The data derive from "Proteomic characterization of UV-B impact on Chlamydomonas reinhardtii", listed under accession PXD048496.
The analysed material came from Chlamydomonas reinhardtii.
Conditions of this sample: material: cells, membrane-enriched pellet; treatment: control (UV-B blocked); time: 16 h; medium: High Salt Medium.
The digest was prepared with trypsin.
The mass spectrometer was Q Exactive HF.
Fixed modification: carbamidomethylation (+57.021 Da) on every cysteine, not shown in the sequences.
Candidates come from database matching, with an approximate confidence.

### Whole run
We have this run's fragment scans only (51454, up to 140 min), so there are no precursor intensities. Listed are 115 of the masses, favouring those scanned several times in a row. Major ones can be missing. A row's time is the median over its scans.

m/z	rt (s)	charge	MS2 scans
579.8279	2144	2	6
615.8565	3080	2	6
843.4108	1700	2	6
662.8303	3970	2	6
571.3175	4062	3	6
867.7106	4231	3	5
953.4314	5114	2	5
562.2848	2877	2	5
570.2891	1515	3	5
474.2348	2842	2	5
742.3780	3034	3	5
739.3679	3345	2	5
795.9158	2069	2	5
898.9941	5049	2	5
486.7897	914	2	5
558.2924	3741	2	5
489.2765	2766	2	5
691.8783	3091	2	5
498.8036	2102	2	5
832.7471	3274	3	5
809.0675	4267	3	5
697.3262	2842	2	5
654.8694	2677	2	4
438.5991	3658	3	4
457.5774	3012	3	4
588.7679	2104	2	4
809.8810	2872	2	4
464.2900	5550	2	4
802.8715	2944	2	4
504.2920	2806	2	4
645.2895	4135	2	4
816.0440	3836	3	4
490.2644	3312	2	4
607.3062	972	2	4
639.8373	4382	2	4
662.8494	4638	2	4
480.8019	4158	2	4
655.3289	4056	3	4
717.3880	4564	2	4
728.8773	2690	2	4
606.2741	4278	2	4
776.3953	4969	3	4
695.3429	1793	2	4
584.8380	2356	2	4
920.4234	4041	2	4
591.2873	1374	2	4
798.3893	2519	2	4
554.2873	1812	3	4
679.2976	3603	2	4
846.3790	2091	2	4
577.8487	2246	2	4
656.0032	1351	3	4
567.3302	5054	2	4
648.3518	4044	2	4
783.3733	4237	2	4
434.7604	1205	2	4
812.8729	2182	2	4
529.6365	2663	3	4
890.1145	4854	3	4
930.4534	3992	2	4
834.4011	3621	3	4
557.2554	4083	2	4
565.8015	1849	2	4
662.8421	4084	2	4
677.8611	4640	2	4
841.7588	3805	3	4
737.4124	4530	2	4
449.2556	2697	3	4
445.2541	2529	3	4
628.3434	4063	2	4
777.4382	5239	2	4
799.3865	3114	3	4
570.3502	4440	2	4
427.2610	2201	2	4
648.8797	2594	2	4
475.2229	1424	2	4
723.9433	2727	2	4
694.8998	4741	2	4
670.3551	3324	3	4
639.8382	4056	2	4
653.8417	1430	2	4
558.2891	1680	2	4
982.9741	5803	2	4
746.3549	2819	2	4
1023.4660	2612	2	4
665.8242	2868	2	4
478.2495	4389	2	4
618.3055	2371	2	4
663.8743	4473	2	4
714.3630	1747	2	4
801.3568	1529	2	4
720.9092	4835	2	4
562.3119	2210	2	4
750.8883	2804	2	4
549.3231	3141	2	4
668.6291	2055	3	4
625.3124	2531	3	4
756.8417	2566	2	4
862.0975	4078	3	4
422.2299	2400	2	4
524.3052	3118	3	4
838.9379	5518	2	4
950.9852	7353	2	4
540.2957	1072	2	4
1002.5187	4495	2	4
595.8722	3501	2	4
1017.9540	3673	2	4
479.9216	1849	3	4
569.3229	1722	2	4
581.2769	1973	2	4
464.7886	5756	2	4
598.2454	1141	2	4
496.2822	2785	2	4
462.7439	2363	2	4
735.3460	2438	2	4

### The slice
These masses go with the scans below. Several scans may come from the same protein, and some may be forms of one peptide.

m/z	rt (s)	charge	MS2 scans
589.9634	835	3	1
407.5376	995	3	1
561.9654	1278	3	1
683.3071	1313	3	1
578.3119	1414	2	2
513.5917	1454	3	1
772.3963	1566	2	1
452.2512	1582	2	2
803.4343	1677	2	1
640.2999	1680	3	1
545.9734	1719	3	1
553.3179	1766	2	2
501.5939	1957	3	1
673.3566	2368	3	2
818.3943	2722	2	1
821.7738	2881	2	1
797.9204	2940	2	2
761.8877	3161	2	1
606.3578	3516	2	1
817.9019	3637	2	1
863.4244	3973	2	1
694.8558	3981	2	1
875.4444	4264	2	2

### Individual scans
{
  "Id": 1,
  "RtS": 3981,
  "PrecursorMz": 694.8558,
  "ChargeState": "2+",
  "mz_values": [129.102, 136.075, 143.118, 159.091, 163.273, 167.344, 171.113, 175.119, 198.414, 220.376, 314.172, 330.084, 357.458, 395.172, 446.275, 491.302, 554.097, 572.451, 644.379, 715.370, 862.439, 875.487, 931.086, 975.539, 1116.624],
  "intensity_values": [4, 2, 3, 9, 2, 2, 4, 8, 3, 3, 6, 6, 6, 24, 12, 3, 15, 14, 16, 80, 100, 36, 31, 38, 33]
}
Proposed sequence: EPWLFGPDVTAR isolated at M+1
Posterior probability: 0.90
Marked peaks:
175.119	y1
446.275	y4
715.370	y7
862.439	y8
975.539	y9
395.172	b3-H2O
159.091	imm W

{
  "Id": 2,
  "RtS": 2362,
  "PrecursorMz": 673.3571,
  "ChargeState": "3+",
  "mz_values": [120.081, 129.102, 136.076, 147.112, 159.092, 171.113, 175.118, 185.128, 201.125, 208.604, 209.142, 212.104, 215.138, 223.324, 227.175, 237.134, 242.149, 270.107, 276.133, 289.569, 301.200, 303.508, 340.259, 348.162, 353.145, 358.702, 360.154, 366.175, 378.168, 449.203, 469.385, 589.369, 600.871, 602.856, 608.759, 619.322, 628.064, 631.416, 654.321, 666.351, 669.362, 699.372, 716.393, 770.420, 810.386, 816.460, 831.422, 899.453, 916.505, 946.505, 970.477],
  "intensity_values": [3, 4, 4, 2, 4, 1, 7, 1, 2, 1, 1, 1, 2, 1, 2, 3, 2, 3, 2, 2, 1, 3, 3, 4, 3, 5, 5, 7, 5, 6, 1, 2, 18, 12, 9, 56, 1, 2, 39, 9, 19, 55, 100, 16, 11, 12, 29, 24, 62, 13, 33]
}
Proposed sequence: HVEPGVPDGTLTVPTTIER
Posterior probability: 0.90
Marked peaks:
175.118	y1
716.393	y6
358.702	y6^2+
916.505	y8
237.134	b2
366.175	b3
619.322	b6
699.372	y6-NH3
348.162	b3-H2O
209.142	a2
201.125	TV internal
215.138	TL internal
270.107	PDG internal

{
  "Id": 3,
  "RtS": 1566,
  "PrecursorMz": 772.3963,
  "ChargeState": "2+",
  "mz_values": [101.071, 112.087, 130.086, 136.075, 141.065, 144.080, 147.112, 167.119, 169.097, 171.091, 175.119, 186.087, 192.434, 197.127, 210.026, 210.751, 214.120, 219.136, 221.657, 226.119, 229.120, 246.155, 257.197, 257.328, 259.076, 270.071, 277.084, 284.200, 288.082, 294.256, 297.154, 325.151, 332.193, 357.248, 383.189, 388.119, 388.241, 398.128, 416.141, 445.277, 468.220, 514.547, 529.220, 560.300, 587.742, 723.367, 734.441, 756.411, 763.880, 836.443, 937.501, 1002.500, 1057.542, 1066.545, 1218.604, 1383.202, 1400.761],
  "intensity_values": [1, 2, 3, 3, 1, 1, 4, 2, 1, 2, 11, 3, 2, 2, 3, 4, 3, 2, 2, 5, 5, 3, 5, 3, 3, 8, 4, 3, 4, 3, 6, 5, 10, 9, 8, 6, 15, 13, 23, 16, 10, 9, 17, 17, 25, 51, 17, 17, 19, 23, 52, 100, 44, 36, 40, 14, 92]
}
Proposed sequence: [+27.9949]-DGSQLQLTAVDGRR
Posterior probability: 0.40
Marked peaks:
175.119	y1
388.241	y3
1400.761	y13
288.082	b3
416.141	b4
529.220	b5
756.411	y7-H2O
270.071	b3-H2O
398.128	b4-H2O
763.880	parent-NH3^2+
101.071	imm Q
112.087	imm R-NH3

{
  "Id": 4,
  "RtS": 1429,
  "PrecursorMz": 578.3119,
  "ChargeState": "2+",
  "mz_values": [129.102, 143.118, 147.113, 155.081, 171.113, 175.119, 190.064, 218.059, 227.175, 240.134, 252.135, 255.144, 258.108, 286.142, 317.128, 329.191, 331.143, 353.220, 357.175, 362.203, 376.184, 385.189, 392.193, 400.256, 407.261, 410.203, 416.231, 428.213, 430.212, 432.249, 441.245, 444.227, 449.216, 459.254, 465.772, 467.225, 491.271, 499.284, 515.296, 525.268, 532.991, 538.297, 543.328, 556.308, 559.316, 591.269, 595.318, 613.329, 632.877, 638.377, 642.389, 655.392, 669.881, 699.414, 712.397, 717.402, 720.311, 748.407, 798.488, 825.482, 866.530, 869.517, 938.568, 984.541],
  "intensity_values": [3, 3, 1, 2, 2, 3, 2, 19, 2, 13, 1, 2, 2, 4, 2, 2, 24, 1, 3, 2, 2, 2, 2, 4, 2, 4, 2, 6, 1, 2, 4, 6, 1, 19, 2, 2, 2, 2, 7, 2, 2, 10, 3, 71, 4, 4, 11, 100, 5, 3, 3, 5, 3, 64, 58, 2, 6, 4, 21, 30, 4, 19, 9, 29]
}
Proposed sequence: GCLLVGPPGTGK
Posterior probability: 0.99
Marked peaks:
147.113	y1
362.203	y4
459.254	y5
556.308	y6
613.329	y7
712.397	y8
825.482	y9
938.568	y10
218.059	b2
331.143	b3
444.227	b4
129.102	y1-H2O
441.245	y5-H2O
538.297	y6-H2O
595.318	y7-H2O
190.064	a2
416.231	a4
155.081	GP internal
227.175	LL internal
252.135	GPP internal
410.203	PPGTG internal
Likely also present: VADAVGVTLGPR, charge 2, m/z 577.83; its peaks: b2 171.113, y1 175.119, b3 286.142, y3 329.191, b4 357.175, y5 543.328, y6 642.389, y7 699.414, y8 798.488, y9 869.517, y10 984.541

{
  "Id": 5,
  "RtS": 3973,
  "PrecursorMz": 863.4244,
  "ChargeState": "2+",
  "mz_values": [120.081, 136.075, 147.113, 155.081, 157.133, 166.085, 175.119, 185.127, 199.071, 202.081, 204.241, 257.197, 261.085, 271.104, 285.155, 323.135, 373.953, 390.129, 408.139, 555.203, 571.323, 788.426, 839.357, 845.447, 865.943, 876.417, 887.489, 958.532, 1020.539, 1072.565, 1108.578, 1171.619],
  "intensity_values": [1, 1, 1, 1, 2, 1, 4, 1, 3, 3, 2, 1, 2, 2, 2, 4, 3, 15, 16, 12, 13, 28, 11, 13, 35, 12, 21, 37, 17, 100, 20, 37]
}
Proposed sequence: [+27.9949]-YSEFVNAVEAGKVER
Posterior probability: 0.85
Marked peaks:
175.119	y1
788.426	y7
887.489	y8
958.532	y9
1072.565	y10
408.139	b3
555.203	b4
839.357	b7
571.323	y5-NH3
261.085	b2-H2O
390.129	b3-H2O
285.155	VNA internal
120.081	imm F
136.075	imm Y

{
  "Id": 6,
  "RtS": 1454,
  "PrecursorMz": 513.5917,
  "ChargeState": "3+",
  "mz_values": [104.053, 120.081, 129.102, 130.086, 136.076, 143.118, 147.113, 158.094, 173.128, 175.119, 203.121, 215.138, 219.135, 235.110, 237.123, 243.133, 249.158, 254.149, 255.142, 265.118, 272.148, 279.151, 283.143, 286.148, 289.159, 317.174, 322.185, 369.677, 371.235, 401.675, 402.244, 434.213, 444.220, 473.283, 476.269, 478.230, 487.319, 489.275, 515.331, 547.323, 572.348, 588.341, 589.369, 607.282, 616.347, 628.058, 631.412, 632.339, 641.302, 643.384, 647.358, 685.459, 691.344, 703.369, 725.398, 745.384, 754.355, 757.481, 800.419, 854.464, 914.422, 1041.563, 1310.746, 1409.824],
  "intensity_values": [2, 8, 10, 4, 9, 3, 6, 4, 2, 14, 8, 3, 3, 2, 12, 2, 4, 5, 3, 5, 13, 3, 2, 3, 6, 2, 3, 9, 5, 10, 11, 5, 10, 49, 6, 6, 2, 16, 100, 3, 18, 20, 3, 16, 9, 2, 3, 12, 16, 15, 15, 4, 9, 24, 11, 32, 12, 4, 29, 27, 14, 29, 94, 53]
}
Proposed sequence: TYLENQM[+15.9949]AVALGGR
Posterior probability: 0.99
Marked peaks:
175.119	y1
289.159	y3
402.244	y4
473.283	y5
572.348	y6
643.384	y7
265.118	b2
158.094	y1-NH3
237.123	a2
104.053	imm M
136.076	imm Y
Likely also present: MVLRPQEVVSVQR, charge 3, m/z 514.29; its peaks: y4 489.275, y5 588.341, y9 1041.563, y11 1310.746, y12 1409.824

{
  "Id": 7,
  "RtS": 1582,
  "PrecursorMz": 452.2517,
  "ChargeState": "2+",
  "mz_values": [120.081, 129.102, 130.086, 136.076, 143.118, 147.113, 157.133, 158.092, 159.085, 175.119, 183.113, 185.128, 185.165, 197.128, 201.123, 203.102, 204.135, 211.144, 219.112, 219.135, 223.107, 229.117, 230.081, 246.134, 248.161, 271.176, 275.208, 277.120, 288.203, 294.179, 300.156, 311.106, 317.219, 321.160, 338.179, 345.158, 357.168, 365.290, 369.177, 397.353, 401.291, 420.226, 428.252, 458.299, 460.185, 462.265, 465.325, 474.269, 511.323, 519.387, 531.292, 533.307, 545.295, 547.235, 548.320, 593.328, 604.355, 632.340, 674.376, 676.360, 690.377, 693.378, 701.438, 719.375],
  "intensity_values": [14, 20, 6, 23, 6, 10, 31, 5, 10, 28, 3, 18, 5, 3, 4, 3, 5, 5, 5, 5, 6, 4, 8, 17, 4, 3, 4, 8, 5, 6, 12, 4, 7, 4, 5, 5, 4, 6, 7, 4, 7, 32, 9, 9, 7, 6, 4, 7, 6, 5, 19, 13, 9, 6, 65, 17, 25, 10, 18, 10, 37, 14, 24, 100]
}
Proposed sequence: ALDAICLK
Posterior probability: 0.98
Marked peaks:
147.113	y1
420.226	y3
533.307	y4
604.355	y5
719.375	y6
185.128	b2
300.156	b3
129.102	y1-H2O
130.086	y1-NH3
157.133	a2
345.158	AIC internal
460.185	DAIC internal

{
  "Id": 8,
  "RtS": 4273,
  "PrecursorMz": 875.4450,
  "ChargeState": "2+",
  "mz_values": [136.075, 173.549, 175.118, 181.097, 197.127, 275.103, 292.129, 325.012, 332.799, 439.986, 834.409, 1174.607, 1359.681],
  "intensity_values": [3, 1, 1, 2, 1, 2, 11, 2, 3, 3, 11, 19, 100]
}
Proposed sequence: YQVPSDILVSGWETR
Posterior probability: 0.90
Marked peaks:
175.118	y1
834.409	y7
1359.681	y12
292.129	b2
275.103	b2-NH3
197.127	VP internal
136.075	imm Y

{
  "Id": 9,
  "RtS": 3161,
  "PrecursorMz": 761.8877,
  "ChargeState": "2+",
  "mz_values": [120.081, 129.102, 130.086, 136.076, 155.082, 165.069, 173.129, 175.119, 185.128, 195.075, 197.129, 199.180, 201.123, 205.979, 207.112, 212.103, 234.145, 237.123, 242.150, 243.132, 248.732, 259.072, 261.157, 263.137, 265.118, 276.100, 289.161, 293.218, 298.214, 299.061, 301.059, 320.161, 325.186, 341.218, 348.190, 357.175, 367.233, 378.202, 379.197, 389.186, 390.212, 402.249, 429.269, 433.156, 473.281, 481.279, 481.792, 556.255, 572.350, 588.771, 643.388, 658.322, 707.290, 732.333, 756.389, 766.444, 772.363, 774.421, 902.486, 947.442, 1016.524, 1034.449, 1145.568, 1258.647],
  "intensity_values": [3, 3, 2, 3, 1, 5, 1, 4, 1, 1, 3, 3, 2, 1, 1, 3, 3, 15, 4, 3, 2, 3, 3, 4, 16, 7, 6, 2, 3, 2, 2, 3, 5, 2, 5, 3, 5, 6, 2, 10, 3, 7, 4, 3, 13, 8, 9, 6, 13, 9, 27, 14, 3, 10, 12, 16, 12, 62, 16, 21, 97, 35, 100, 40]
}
Relative to scan 6, the neutral mass is about 15.99 Da lighter. Shared peaks include that scan's b2, y1, y3, y4, y5, y6 and y7.
Proposed sequence: TYLENQMAVALGGR
Posterior probability: 0.99
Marked peaks:
175.119	y1
289.161	y3
402.249	y4
473.281	y5
572.350	y6
643.388	y7
774.421	y8
902.486	y9
1016.524	y10
1145.568	y11
1258.647	y12
265.118	b2
378.202	b3
237.123	a2
185.128	AL internal
242.150	AVA internal
243.132	LE internal
341.218	VALG internal
357.175	LEN internal
136.076	imm Y

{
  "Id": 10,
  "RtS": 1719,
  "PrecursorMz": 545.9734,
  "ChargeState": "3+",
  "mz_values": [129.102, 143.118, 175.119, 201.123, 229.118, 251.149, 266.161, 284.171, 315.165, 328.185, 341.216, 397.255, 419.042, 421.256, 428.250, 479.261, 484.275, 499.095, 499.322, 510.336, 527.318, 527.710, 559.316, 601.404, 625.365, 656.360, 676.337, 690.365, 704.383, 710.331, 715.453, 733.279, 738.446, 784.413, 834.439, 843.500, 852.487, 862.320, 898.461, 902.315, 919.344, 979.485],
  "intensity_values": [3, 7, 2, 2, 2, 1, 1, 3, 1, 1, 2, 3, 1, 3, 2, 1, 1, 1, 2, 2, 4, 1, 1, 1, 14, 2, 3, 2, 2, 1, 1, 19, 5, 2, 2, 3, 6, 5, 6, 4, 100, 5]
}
Proposed sequence: AKDLVEQNIDILHK
Posterior probability: 0.99
Marked peaks:
284.171	y2
397.255	y3
510.336	y4
625.365	y5
738.446	y6
852.487	y7
315.165	b3
428.250	b4
527.318	b5
656.360	b6
784.413	b7
898.461	b8
129.102	y1-H2O
266.161	y2-H2O
499.322	a5
328.185	DLV internal
479.261	DILH internal

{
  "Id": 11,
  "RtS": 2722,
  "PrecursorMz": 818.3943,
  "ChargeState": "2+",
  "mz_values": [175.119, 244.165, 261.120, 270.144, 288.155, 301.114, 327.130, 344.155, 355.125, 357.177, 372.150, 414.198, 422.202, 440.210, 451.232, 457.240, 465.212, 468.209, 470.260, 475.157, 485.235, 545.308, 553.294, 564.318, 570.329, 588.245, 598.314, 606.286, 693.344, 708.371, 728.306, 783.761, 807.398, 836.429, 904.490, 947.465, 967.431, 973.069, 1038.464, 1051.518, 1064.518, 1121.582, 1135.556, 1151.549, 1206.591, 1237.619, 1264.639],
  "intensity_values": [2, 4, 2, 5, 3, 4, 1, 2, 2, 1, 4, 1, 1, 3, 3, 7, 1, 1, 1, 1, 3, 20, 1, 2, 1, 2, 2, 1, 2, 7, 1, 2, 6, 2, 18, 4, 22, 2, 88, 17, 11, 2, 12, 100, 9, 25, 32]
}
Proposed sequence: AN[+0.9840]GQIIACNEIFER
Posterior probability: 0.99
Marked peaks:
175.119	y1
451.232	y3
564.318	y4
807.398	y6
967.431	y7
1038.464	y8
1151.549	y9
1264.639	y10
372.150	b4
485.235	b5
598.314	b6
355.125	b4-NH3
468.209	b5-NH3
344.155	a4
457.240	a5
301.114	N[+0.9840]GQ internal
357.177	NEI internal
414.198	N[+0.9840]GQI internal
475.157	ACNE internal

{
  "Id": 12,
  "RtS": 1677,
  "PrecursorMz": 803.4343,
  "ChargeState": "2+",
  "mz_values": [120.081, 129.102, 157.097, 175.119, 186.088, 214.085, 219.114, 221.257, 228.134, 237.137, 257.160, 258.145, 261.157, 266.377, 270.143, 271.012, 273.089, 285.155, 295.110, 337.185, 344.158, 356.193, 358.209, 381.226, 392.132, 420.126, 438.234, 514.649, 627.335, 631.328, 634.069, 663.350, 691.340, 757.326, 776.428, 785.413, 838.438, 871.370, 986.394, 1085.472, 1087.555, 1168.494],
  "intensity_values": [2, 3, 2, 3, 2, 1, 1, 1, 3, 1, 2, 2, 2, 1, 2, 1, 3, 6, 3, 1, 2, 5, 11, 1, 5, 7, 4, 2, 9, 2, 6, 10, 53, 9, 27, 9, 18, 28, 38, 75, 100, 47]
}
Proposed sequence: NAVAVLEAPNPTAPGGK
Posterior probability: 0.90
Marked peaks:
261.157	y3
358.209	y4
627.335	y7
838.438	y9
186.088	b2
285.155	b3
356.193	b4
129.102	y1-H2O
438.234	b5-NH3
257.160	a3
Likely also present: GVAFM[+15.9949]VDNCSYTAR, charge 2, m/z 803.85; its peaks: b2 157.097, y1 175.119, b3 228.134, y6 757.326, y7 871.370, y8 986.394, y9 1085.472

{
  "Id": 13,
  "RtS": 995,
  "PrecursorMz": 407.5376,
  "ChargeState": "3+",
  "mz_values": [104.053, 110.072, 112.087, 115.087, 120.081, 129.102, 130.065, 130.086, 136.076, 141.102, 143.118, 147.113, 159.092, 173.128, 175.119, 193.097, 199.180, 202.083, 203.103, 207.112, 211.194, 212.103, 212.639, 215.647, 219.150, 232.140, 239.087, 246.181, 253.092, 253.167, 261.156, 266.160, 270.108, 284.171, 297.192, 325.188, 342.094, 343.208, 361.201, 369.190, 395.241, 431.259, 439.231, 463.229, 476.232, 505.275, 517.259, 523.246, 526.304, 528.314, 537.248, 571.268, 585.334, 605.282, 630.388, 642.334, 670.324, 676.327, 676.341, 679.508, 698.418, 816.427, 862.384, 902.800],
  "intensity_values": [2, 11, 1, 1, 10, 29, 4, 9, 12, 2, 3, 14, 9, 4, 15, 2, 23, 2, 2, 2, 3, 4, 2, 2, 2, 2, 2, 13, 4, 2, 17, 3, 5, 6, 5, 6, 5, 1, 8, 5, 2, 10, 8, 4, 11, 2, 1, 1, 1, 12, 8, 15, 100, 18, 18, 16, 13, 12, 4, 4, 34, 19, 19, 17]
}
Proposed sequence: MKVWAEDDVK
Posterior probability: 0.99
Marked peaks:
147.113	y1
246.181	y2
476.232	y4
605.282	y5
676.327	y6
862.384	y7
129.102	y1-H2O
130.086	y1-NH3
104.053	imm M
159.092	imm W
Likely also present: LLGPGLNK, charge 2, m/z 406.26; its peaks: y2 261.156, y4 431.259, y5 528.314, y6 585.334, y7 698.418

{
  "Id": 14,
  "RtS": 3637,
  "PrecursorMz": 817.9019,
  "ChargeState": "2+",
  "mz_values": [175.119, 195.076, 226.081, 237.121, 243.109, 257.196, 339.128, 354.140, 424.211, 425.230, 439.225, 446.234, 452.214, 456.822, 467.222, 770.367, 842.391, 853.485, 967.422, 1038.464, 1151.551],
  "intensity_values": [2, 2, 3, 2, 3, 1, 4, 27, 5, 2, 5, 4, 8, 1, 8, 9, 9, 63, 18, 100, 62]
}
Compared with scan 11, the neutral mass is about 0.98 Da lighter. Recurring here: scan 11's y1, y7, y8 and y9.
Proposed sequence: ANGQIIACNEIFER
Posterior probability: 0.90
Marked peaks:
175.119	y1
967.422	y7
1038.464	y8
1151.551	y9
243.109	b3
226.081	b3-NH3
354.140	b4-NH3
467.222	b5-NH3

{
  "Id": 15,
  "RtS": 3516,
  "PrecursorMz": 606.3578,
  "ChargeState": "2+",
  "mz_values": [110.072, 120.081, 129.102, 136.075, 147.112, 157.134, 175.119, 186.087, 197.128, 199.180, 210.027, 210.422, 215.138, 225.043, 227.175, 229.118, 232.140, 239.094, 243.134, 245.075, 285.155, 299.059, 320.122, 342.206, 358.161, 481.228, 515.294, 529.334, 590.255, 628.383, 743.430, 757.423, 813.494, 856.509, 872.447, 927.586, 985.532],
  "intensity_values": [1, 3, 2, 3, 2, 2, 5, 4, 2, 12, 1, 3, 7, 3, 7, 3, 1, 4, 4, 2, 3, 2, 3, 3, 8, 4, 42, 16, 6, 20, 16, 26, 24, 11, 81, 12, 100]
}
Proposed sequence: LLIDELPSVGR
Posterior probability: 0.90
Marked peaks:
175.119	y1
232.140	y2
515.294	y5
628.383	y6
757.423	y7
872.447	y8
985.532	y9
227.175	b2
199.180	a2
215.138	EL-CO internal
229.118	ID internal
243.134	EL internal
245.075	DE internal
358.161	IDE internal

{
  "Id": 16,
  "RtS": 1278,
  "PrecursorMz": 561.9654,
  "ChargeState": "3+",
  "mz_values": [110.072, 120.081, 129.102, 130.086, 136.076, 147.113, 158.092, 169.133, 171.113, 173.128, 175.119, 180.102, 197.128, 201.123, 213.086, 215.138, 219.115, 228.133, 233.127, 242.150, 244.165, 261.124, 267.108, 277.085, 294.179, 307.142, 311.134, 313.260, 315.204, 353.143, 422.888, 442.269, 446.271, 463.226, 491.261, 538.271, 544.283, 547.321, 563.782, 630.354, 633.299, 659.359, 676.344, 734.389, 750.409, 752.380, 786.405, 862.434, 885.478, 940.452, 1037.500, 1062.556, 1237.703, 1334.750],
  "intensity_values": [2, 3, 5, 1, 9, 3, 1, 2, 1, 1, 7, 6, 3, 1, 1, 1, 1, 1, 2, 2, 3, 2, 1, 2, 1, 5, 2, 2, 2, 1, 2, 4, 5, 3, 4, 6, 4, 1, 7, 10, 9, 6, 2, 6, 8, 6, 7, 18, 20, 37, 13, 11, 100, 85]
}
Proposed sequence: ADYPPVRPVQDSLAR
Posterior probability: 0.90
Marked peaks:
175.119	y1
446.271	y4
885.478	y8
1237.703	y11
1334.750	y12
158.092	y1-NH3
169.133	PV-CO internal
173.128	SL-CO internal
197.128	PV internal
201.123	SL internal
228.133	VQ internal
233.127	YP-CO internal
261.124	YP internal
294.179	PPV internal
136.076	imm Y

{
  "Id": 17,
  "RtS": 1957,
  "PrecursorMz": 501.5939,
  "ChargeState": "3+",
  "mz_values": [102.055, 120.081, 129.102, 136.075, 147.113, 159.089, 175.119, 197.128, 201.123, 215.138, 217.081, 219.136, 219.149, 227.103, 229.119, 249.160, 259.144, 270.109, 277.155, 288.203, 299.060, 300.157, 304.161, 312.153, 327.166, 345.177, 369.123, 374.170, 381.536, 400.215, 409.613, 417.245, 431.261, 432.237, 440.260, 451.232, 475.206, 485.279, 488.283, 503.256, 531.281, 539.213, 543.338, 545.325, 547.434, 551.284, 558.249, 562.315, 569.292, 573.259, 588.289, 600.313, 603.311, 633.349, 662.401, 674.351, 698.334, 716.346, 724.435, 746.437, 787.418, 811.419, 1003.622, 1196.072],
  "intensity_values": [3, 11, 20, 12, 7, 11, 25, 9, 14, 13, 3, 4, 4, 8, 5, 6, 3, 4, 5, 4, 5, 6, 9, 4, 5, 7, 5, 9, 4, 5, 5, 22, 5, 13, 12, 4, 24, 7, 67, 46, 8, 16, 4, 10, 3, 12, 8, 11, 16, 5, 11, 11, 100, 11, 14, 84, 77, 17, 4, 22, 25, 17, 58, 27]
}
Proposed sequence: EISKEEIADALER
Posterior probability: 0.99
Marked peaks:
175.119	y1
304.161	y2
417.245	y3
488.283	y4
603.311	y5
674.351	y6
716.346	b6
600.313	b11^2+
400.215	y3-NH3
312.153	b3-H2O
569.292	b5-H2O
698.334	b6-H2O
811.419	b7-H2O
102.055	a1
215.138	a2
201.123	IS internal
300.157	IAD internal
327.166	SKE-H2O internal
345.177	SKE internal

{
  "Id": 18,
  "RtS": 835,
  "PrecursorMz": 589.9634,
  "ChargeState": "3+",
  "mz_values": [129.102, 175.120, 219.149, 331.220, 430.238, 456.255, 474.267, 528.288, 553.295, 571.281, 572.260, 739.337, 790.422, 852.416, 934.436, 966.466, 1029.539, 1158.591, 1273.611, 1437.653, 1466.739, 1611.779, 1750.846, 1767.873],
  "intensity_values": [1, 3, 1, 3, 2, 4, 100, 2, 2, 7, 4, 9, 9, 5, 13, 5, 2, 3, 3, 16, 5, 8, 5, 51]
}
Proposed sequence: [-17.0265]-QVQRDELNQEVDRR
Posterior probability: 0.99
Marked peaks:
175.120	y1
331.220	y2
1029.539	y8
1158.591	y9
1273.611	y10
739.337	b6
852.416	b7
966.466	b8
1437.653	b12
528.288	y4-NH3
571.281	y9-NH3^2+
1767.873	parent

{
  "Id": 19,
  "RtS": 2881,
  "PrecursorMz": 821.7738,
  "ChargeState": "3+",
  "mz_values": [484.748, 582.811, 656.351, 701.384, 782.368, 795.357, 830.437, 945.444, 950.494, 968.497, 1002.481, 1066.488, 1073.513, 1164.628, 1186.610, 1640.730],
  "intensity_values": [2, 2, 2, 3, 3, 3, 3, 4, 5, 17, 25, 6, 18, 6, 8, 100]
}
Proposed sequence: EAIKDVSPQPVILAGDEGAVEVAR
Posterior probability: 0.90
Marked peaks:
701.384	y7
830.437	y8
945.444	y9
1002.481	y10
1073.513	y11
1186.610	y12
656.351	b6
968.497	b9
484.748	b9^2+
1164.628	b11
582.811	b11^2+
950.494	b9-H2O

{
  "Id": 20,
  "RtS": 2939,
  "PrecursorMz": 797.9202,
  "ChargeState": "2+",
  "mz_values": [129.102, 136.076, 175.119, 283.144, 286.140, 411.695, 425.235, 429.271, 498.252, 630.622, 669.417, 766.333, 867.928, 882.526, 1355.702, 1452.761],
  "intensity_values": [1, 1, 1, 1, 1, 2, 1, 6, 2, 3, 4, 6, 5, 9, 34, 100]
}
Proposed sequence: AAPPGFGDGGVGPLAGVR
Posterior probability: 0.90
Marked peaks:
175.119	y1
669.417	y7
882.526	y10
1355.702	y15
1452.761	y16

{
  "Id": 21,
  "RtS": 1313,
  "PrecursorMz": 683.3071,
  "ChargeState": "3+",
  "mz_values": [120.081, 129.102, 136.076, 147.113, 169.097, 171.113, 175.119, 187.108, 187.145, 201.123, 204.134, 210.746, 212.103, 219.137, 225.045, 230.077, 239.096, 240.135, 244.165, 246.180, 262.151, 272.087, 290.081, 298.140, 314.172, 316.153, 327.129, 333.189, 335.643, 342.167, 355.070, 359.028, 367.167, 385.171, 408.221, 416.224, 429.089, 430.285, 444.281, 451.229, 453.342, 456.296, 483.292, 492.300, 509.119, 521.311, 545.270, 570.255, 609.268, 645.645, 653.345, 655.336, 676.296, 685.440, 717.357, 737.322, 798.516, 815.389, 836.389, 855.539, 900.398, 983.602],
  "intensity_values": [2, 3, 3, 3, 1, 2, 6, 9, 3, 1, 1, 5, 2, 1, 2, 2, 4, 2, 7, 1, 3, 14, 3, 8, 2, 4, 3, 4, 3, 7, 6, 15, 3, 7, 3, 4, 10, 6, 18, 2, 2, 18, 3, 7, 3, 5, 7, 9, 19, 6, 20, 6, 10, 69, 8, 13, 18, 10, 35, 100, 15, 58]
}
Proposed sequence: DVTLNGSVSQM[+15.9949]YQEM[+15.9949]ASR
Posterior probability: 0.90
Marked peaks:
175.119	y1
262.151	y2
333.189	y3
609.268	y5
737.322	y6
900.398	y7
316.153	b3
416.224	y4-CH4SO
545.270	y5-CH4SO
836.389	y7-CH4SO
298.140	b3-H2O
187.108	a2
136.076	imm Y

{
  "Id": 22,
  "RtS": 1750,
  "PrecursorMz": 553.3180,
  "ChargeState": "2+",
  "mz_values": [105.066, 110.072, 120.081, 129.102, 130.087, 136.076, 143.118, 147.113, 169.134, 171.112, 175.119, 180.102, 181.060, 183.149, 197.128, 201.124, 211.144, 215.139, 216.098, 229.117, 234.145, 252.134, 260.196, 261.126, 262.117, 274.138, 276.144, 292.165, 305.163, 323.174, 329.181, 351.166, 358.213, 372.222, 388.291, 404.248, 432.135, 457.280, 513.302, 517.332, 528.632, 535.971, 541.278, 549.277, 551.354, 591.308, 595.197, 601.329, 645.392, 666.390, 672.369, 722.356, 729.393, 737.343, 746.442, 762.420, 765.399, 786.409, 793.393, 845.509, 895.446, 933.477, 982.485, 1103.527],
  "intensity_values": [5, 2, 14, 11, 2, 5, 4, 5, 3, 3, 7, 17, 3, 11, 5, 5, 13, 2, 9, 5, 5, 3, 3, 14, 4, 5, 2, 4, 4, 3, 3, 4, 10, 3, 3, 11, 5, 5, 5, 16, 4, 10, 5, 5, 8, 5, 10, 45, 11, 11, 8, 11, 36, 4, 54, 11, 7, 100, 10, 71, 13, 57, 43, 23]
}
Proposed sequence: LM[+15.9949]VTQLGLSK
Posterior probability: 0.99
Marked peaks:
147.113	y1
234.145	y2
404.248	y4
517.332	y5
645.392	y6
746.442	y7
845.509	y8
261.126	b2
129.102	y1-H2O
130.087	y1-NH3
197.128	b2-CH4SO
329.181	VTQ internal

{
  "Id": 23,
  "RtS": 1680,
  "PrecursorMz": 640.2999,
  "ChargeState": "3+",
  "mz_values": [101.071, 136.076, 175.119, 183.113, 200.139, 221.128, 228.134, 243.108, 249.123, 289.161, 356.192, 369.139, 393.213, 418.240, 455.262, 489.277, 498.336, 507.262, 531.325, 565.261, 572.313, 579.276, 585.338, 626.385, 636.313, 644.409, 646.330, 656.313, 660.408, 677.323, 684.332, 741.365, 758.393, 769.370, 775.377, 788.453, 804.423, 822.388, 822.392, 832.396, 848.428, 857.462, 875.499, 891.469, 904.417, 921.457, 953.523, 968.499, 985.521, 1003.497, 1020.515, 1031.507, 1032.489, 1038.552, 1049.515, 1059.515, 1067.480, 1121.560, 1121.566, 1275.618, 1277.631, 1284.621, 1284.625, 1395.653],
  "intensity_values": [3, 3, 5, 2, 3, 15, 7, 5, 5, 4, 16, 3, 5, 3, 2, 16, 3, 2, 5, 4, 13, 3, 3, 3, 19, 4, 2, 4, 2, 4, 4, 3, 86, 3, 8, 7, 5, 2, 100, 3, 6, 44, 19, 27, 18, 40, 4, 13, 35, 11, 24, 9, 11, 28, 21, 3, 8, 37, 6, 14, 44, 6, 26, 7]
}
Proposed sequence: TFEEQYTESCIIKDR
Posterior probability: 0.99
Marked peaks:
175.119	y1
418.240	y3
531.325	y4
644.409	y5
891.469	y7
1020.515	y8
1121.560	y9
1284.625	y10
249.123	b2
1395.653	y11-NH3
221.128	a2
101.071	imm Q
136.076	imm Y
Likely also present: LNQVWM[+15.9949]SINR, charge 2, m/z 638.83; its peaks: b2 228.134, y2 289.161, b3 356.192, b4 455.262, y4 489.277, y5 636.313, y6 822.392, y7 921.457, y8 1049.515

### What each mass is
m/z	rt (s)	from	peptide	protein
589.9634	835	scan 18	[-17.0265]-QVQRDELNQEVDRR	BRO1 domain-containing protein (A0A2K3E4X9)
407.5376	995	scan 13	MKVWAEDDVK	60S ribosomal protein L18a (A8HN50)
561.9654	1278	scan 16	ADYPPVRPVQDSLAR	Uncharacterized protein (A0A2K3D1X5)
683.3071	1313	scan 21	DVTLNGSVSQM[+15.9949]YQEM[+15.9949]ASR	60S ribosomal protein L18a (A8HN50)
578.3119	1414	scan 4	GCLLVGPPGTGK	AAA+ ATPase domain-containing protein (A8IL08)
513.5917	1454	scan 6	TYLENQM[+15.9949]AVALGGR	AAA+ ATPase domain-containing protein (A8IL08)
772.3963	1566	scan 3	[+27.9949]-DGSQLQLTAVDGRR (only a guess)	AAA+ ATPase domain-containing protein (A8IL08), if the peptide is right
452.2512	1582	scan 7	ALDAICLK	Uncharacterized protein (A0A2K3D1X5)
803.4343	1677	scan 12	NAVAVLEAPNPTAPGGK	Uncharacterized protein (A0A2K3D1X5)
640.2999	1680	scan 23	TFEEQYTESCIIKDR	Gclp1
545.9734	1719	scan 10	AKDLVEQNIDILHK	AAA+ ATPase domain-containing protein (A8IL08)
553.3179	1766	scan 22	LM[+15.9949]VTQLGLSK	AAA+ ATPase domain-containing protein (A8IL08)
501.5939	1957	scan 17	EISKEEIADALER	AAA+ ATPase domain-containing protein (A8IL08)
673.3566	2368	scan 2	HVEPGVPDGTLTVPTTIER	Glucosidase II subunit alpha (A0A2K3DYA8)
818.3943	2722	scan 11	AN[+0.9840]GQIIACNEIFER	60S ribosomal protein L18a (A8HN50)
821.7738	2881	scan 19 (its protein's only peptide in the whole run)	EAIKDVSPQPVILAGDEGAVEVAR	1-deoxy-D-xylulose-5-phosphate reductoisomerase (A0A2K3D6J2) (rests on one peptide)
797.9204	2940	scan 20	AAPPGFGDGGVGPLAGVR	Uncharacterized protein (A0A2K3D1X5)
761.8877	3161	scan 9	TYLENQMAVALGGR	AAA+ ATPase domain-containing protein (A8IL08)
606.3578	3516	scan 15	LLIDELPSVGR	Glucosidase II subunit alpha (A0A2K3DYA8)
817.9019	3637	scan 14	ANGQIIACNEIFER	60S ribosomal protein L18a (A8HN50)
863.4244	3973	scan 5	[+27.9949]-YSEFVNAVEAGKVER	AAA+ ATPase domain-containing protein (A8IL08)
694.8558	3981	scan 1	EPWLFGPDVTAR isolated at M+1	Glucosidase II subunit alpha (A0A2K3DYA8)
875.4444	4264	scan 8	YQVPSDILVSGWETR	Glucosidase II subunit alpha (A0A2K3DYA8)

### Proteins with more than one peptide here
- Scans 1, 2, 8 and 15: 4 peptides of Glucosidase II subunit alpha (CHLRE_03g190500v5, A0A2K3DYA8). These scans cover residues 91-116, 631-642 and 822-840 of its 907 residues.
- Scans 4, 5, 6, 9, 10, 17 and 22: 6 peptides of AAA+ ATPase domain-containing protein (CHLRE_12g485800v5, A8IL08). These scans cover residues 133-147, 295-306, 487-499, 571-584, 613-622 and 671-684 of its 727 residues. Scan 3 may belong here too.
- Scans 7, 12, 16 and 20: 4 peptides of Uncharacterized protein (CHLRE_12g492350v5, A0A2K3D1X5). These scans cover residues 29-45, 238-245, 397-411 and 626-643 of its 678 residues.
- Scans 11, 13, 14 and 21: 3 peptides of 60S ribosomal protein L18a (CHLRE_01g047750v5, A8HN50). These scans cover residues 32-41, 59-72 and 101-118 of its 182 residues.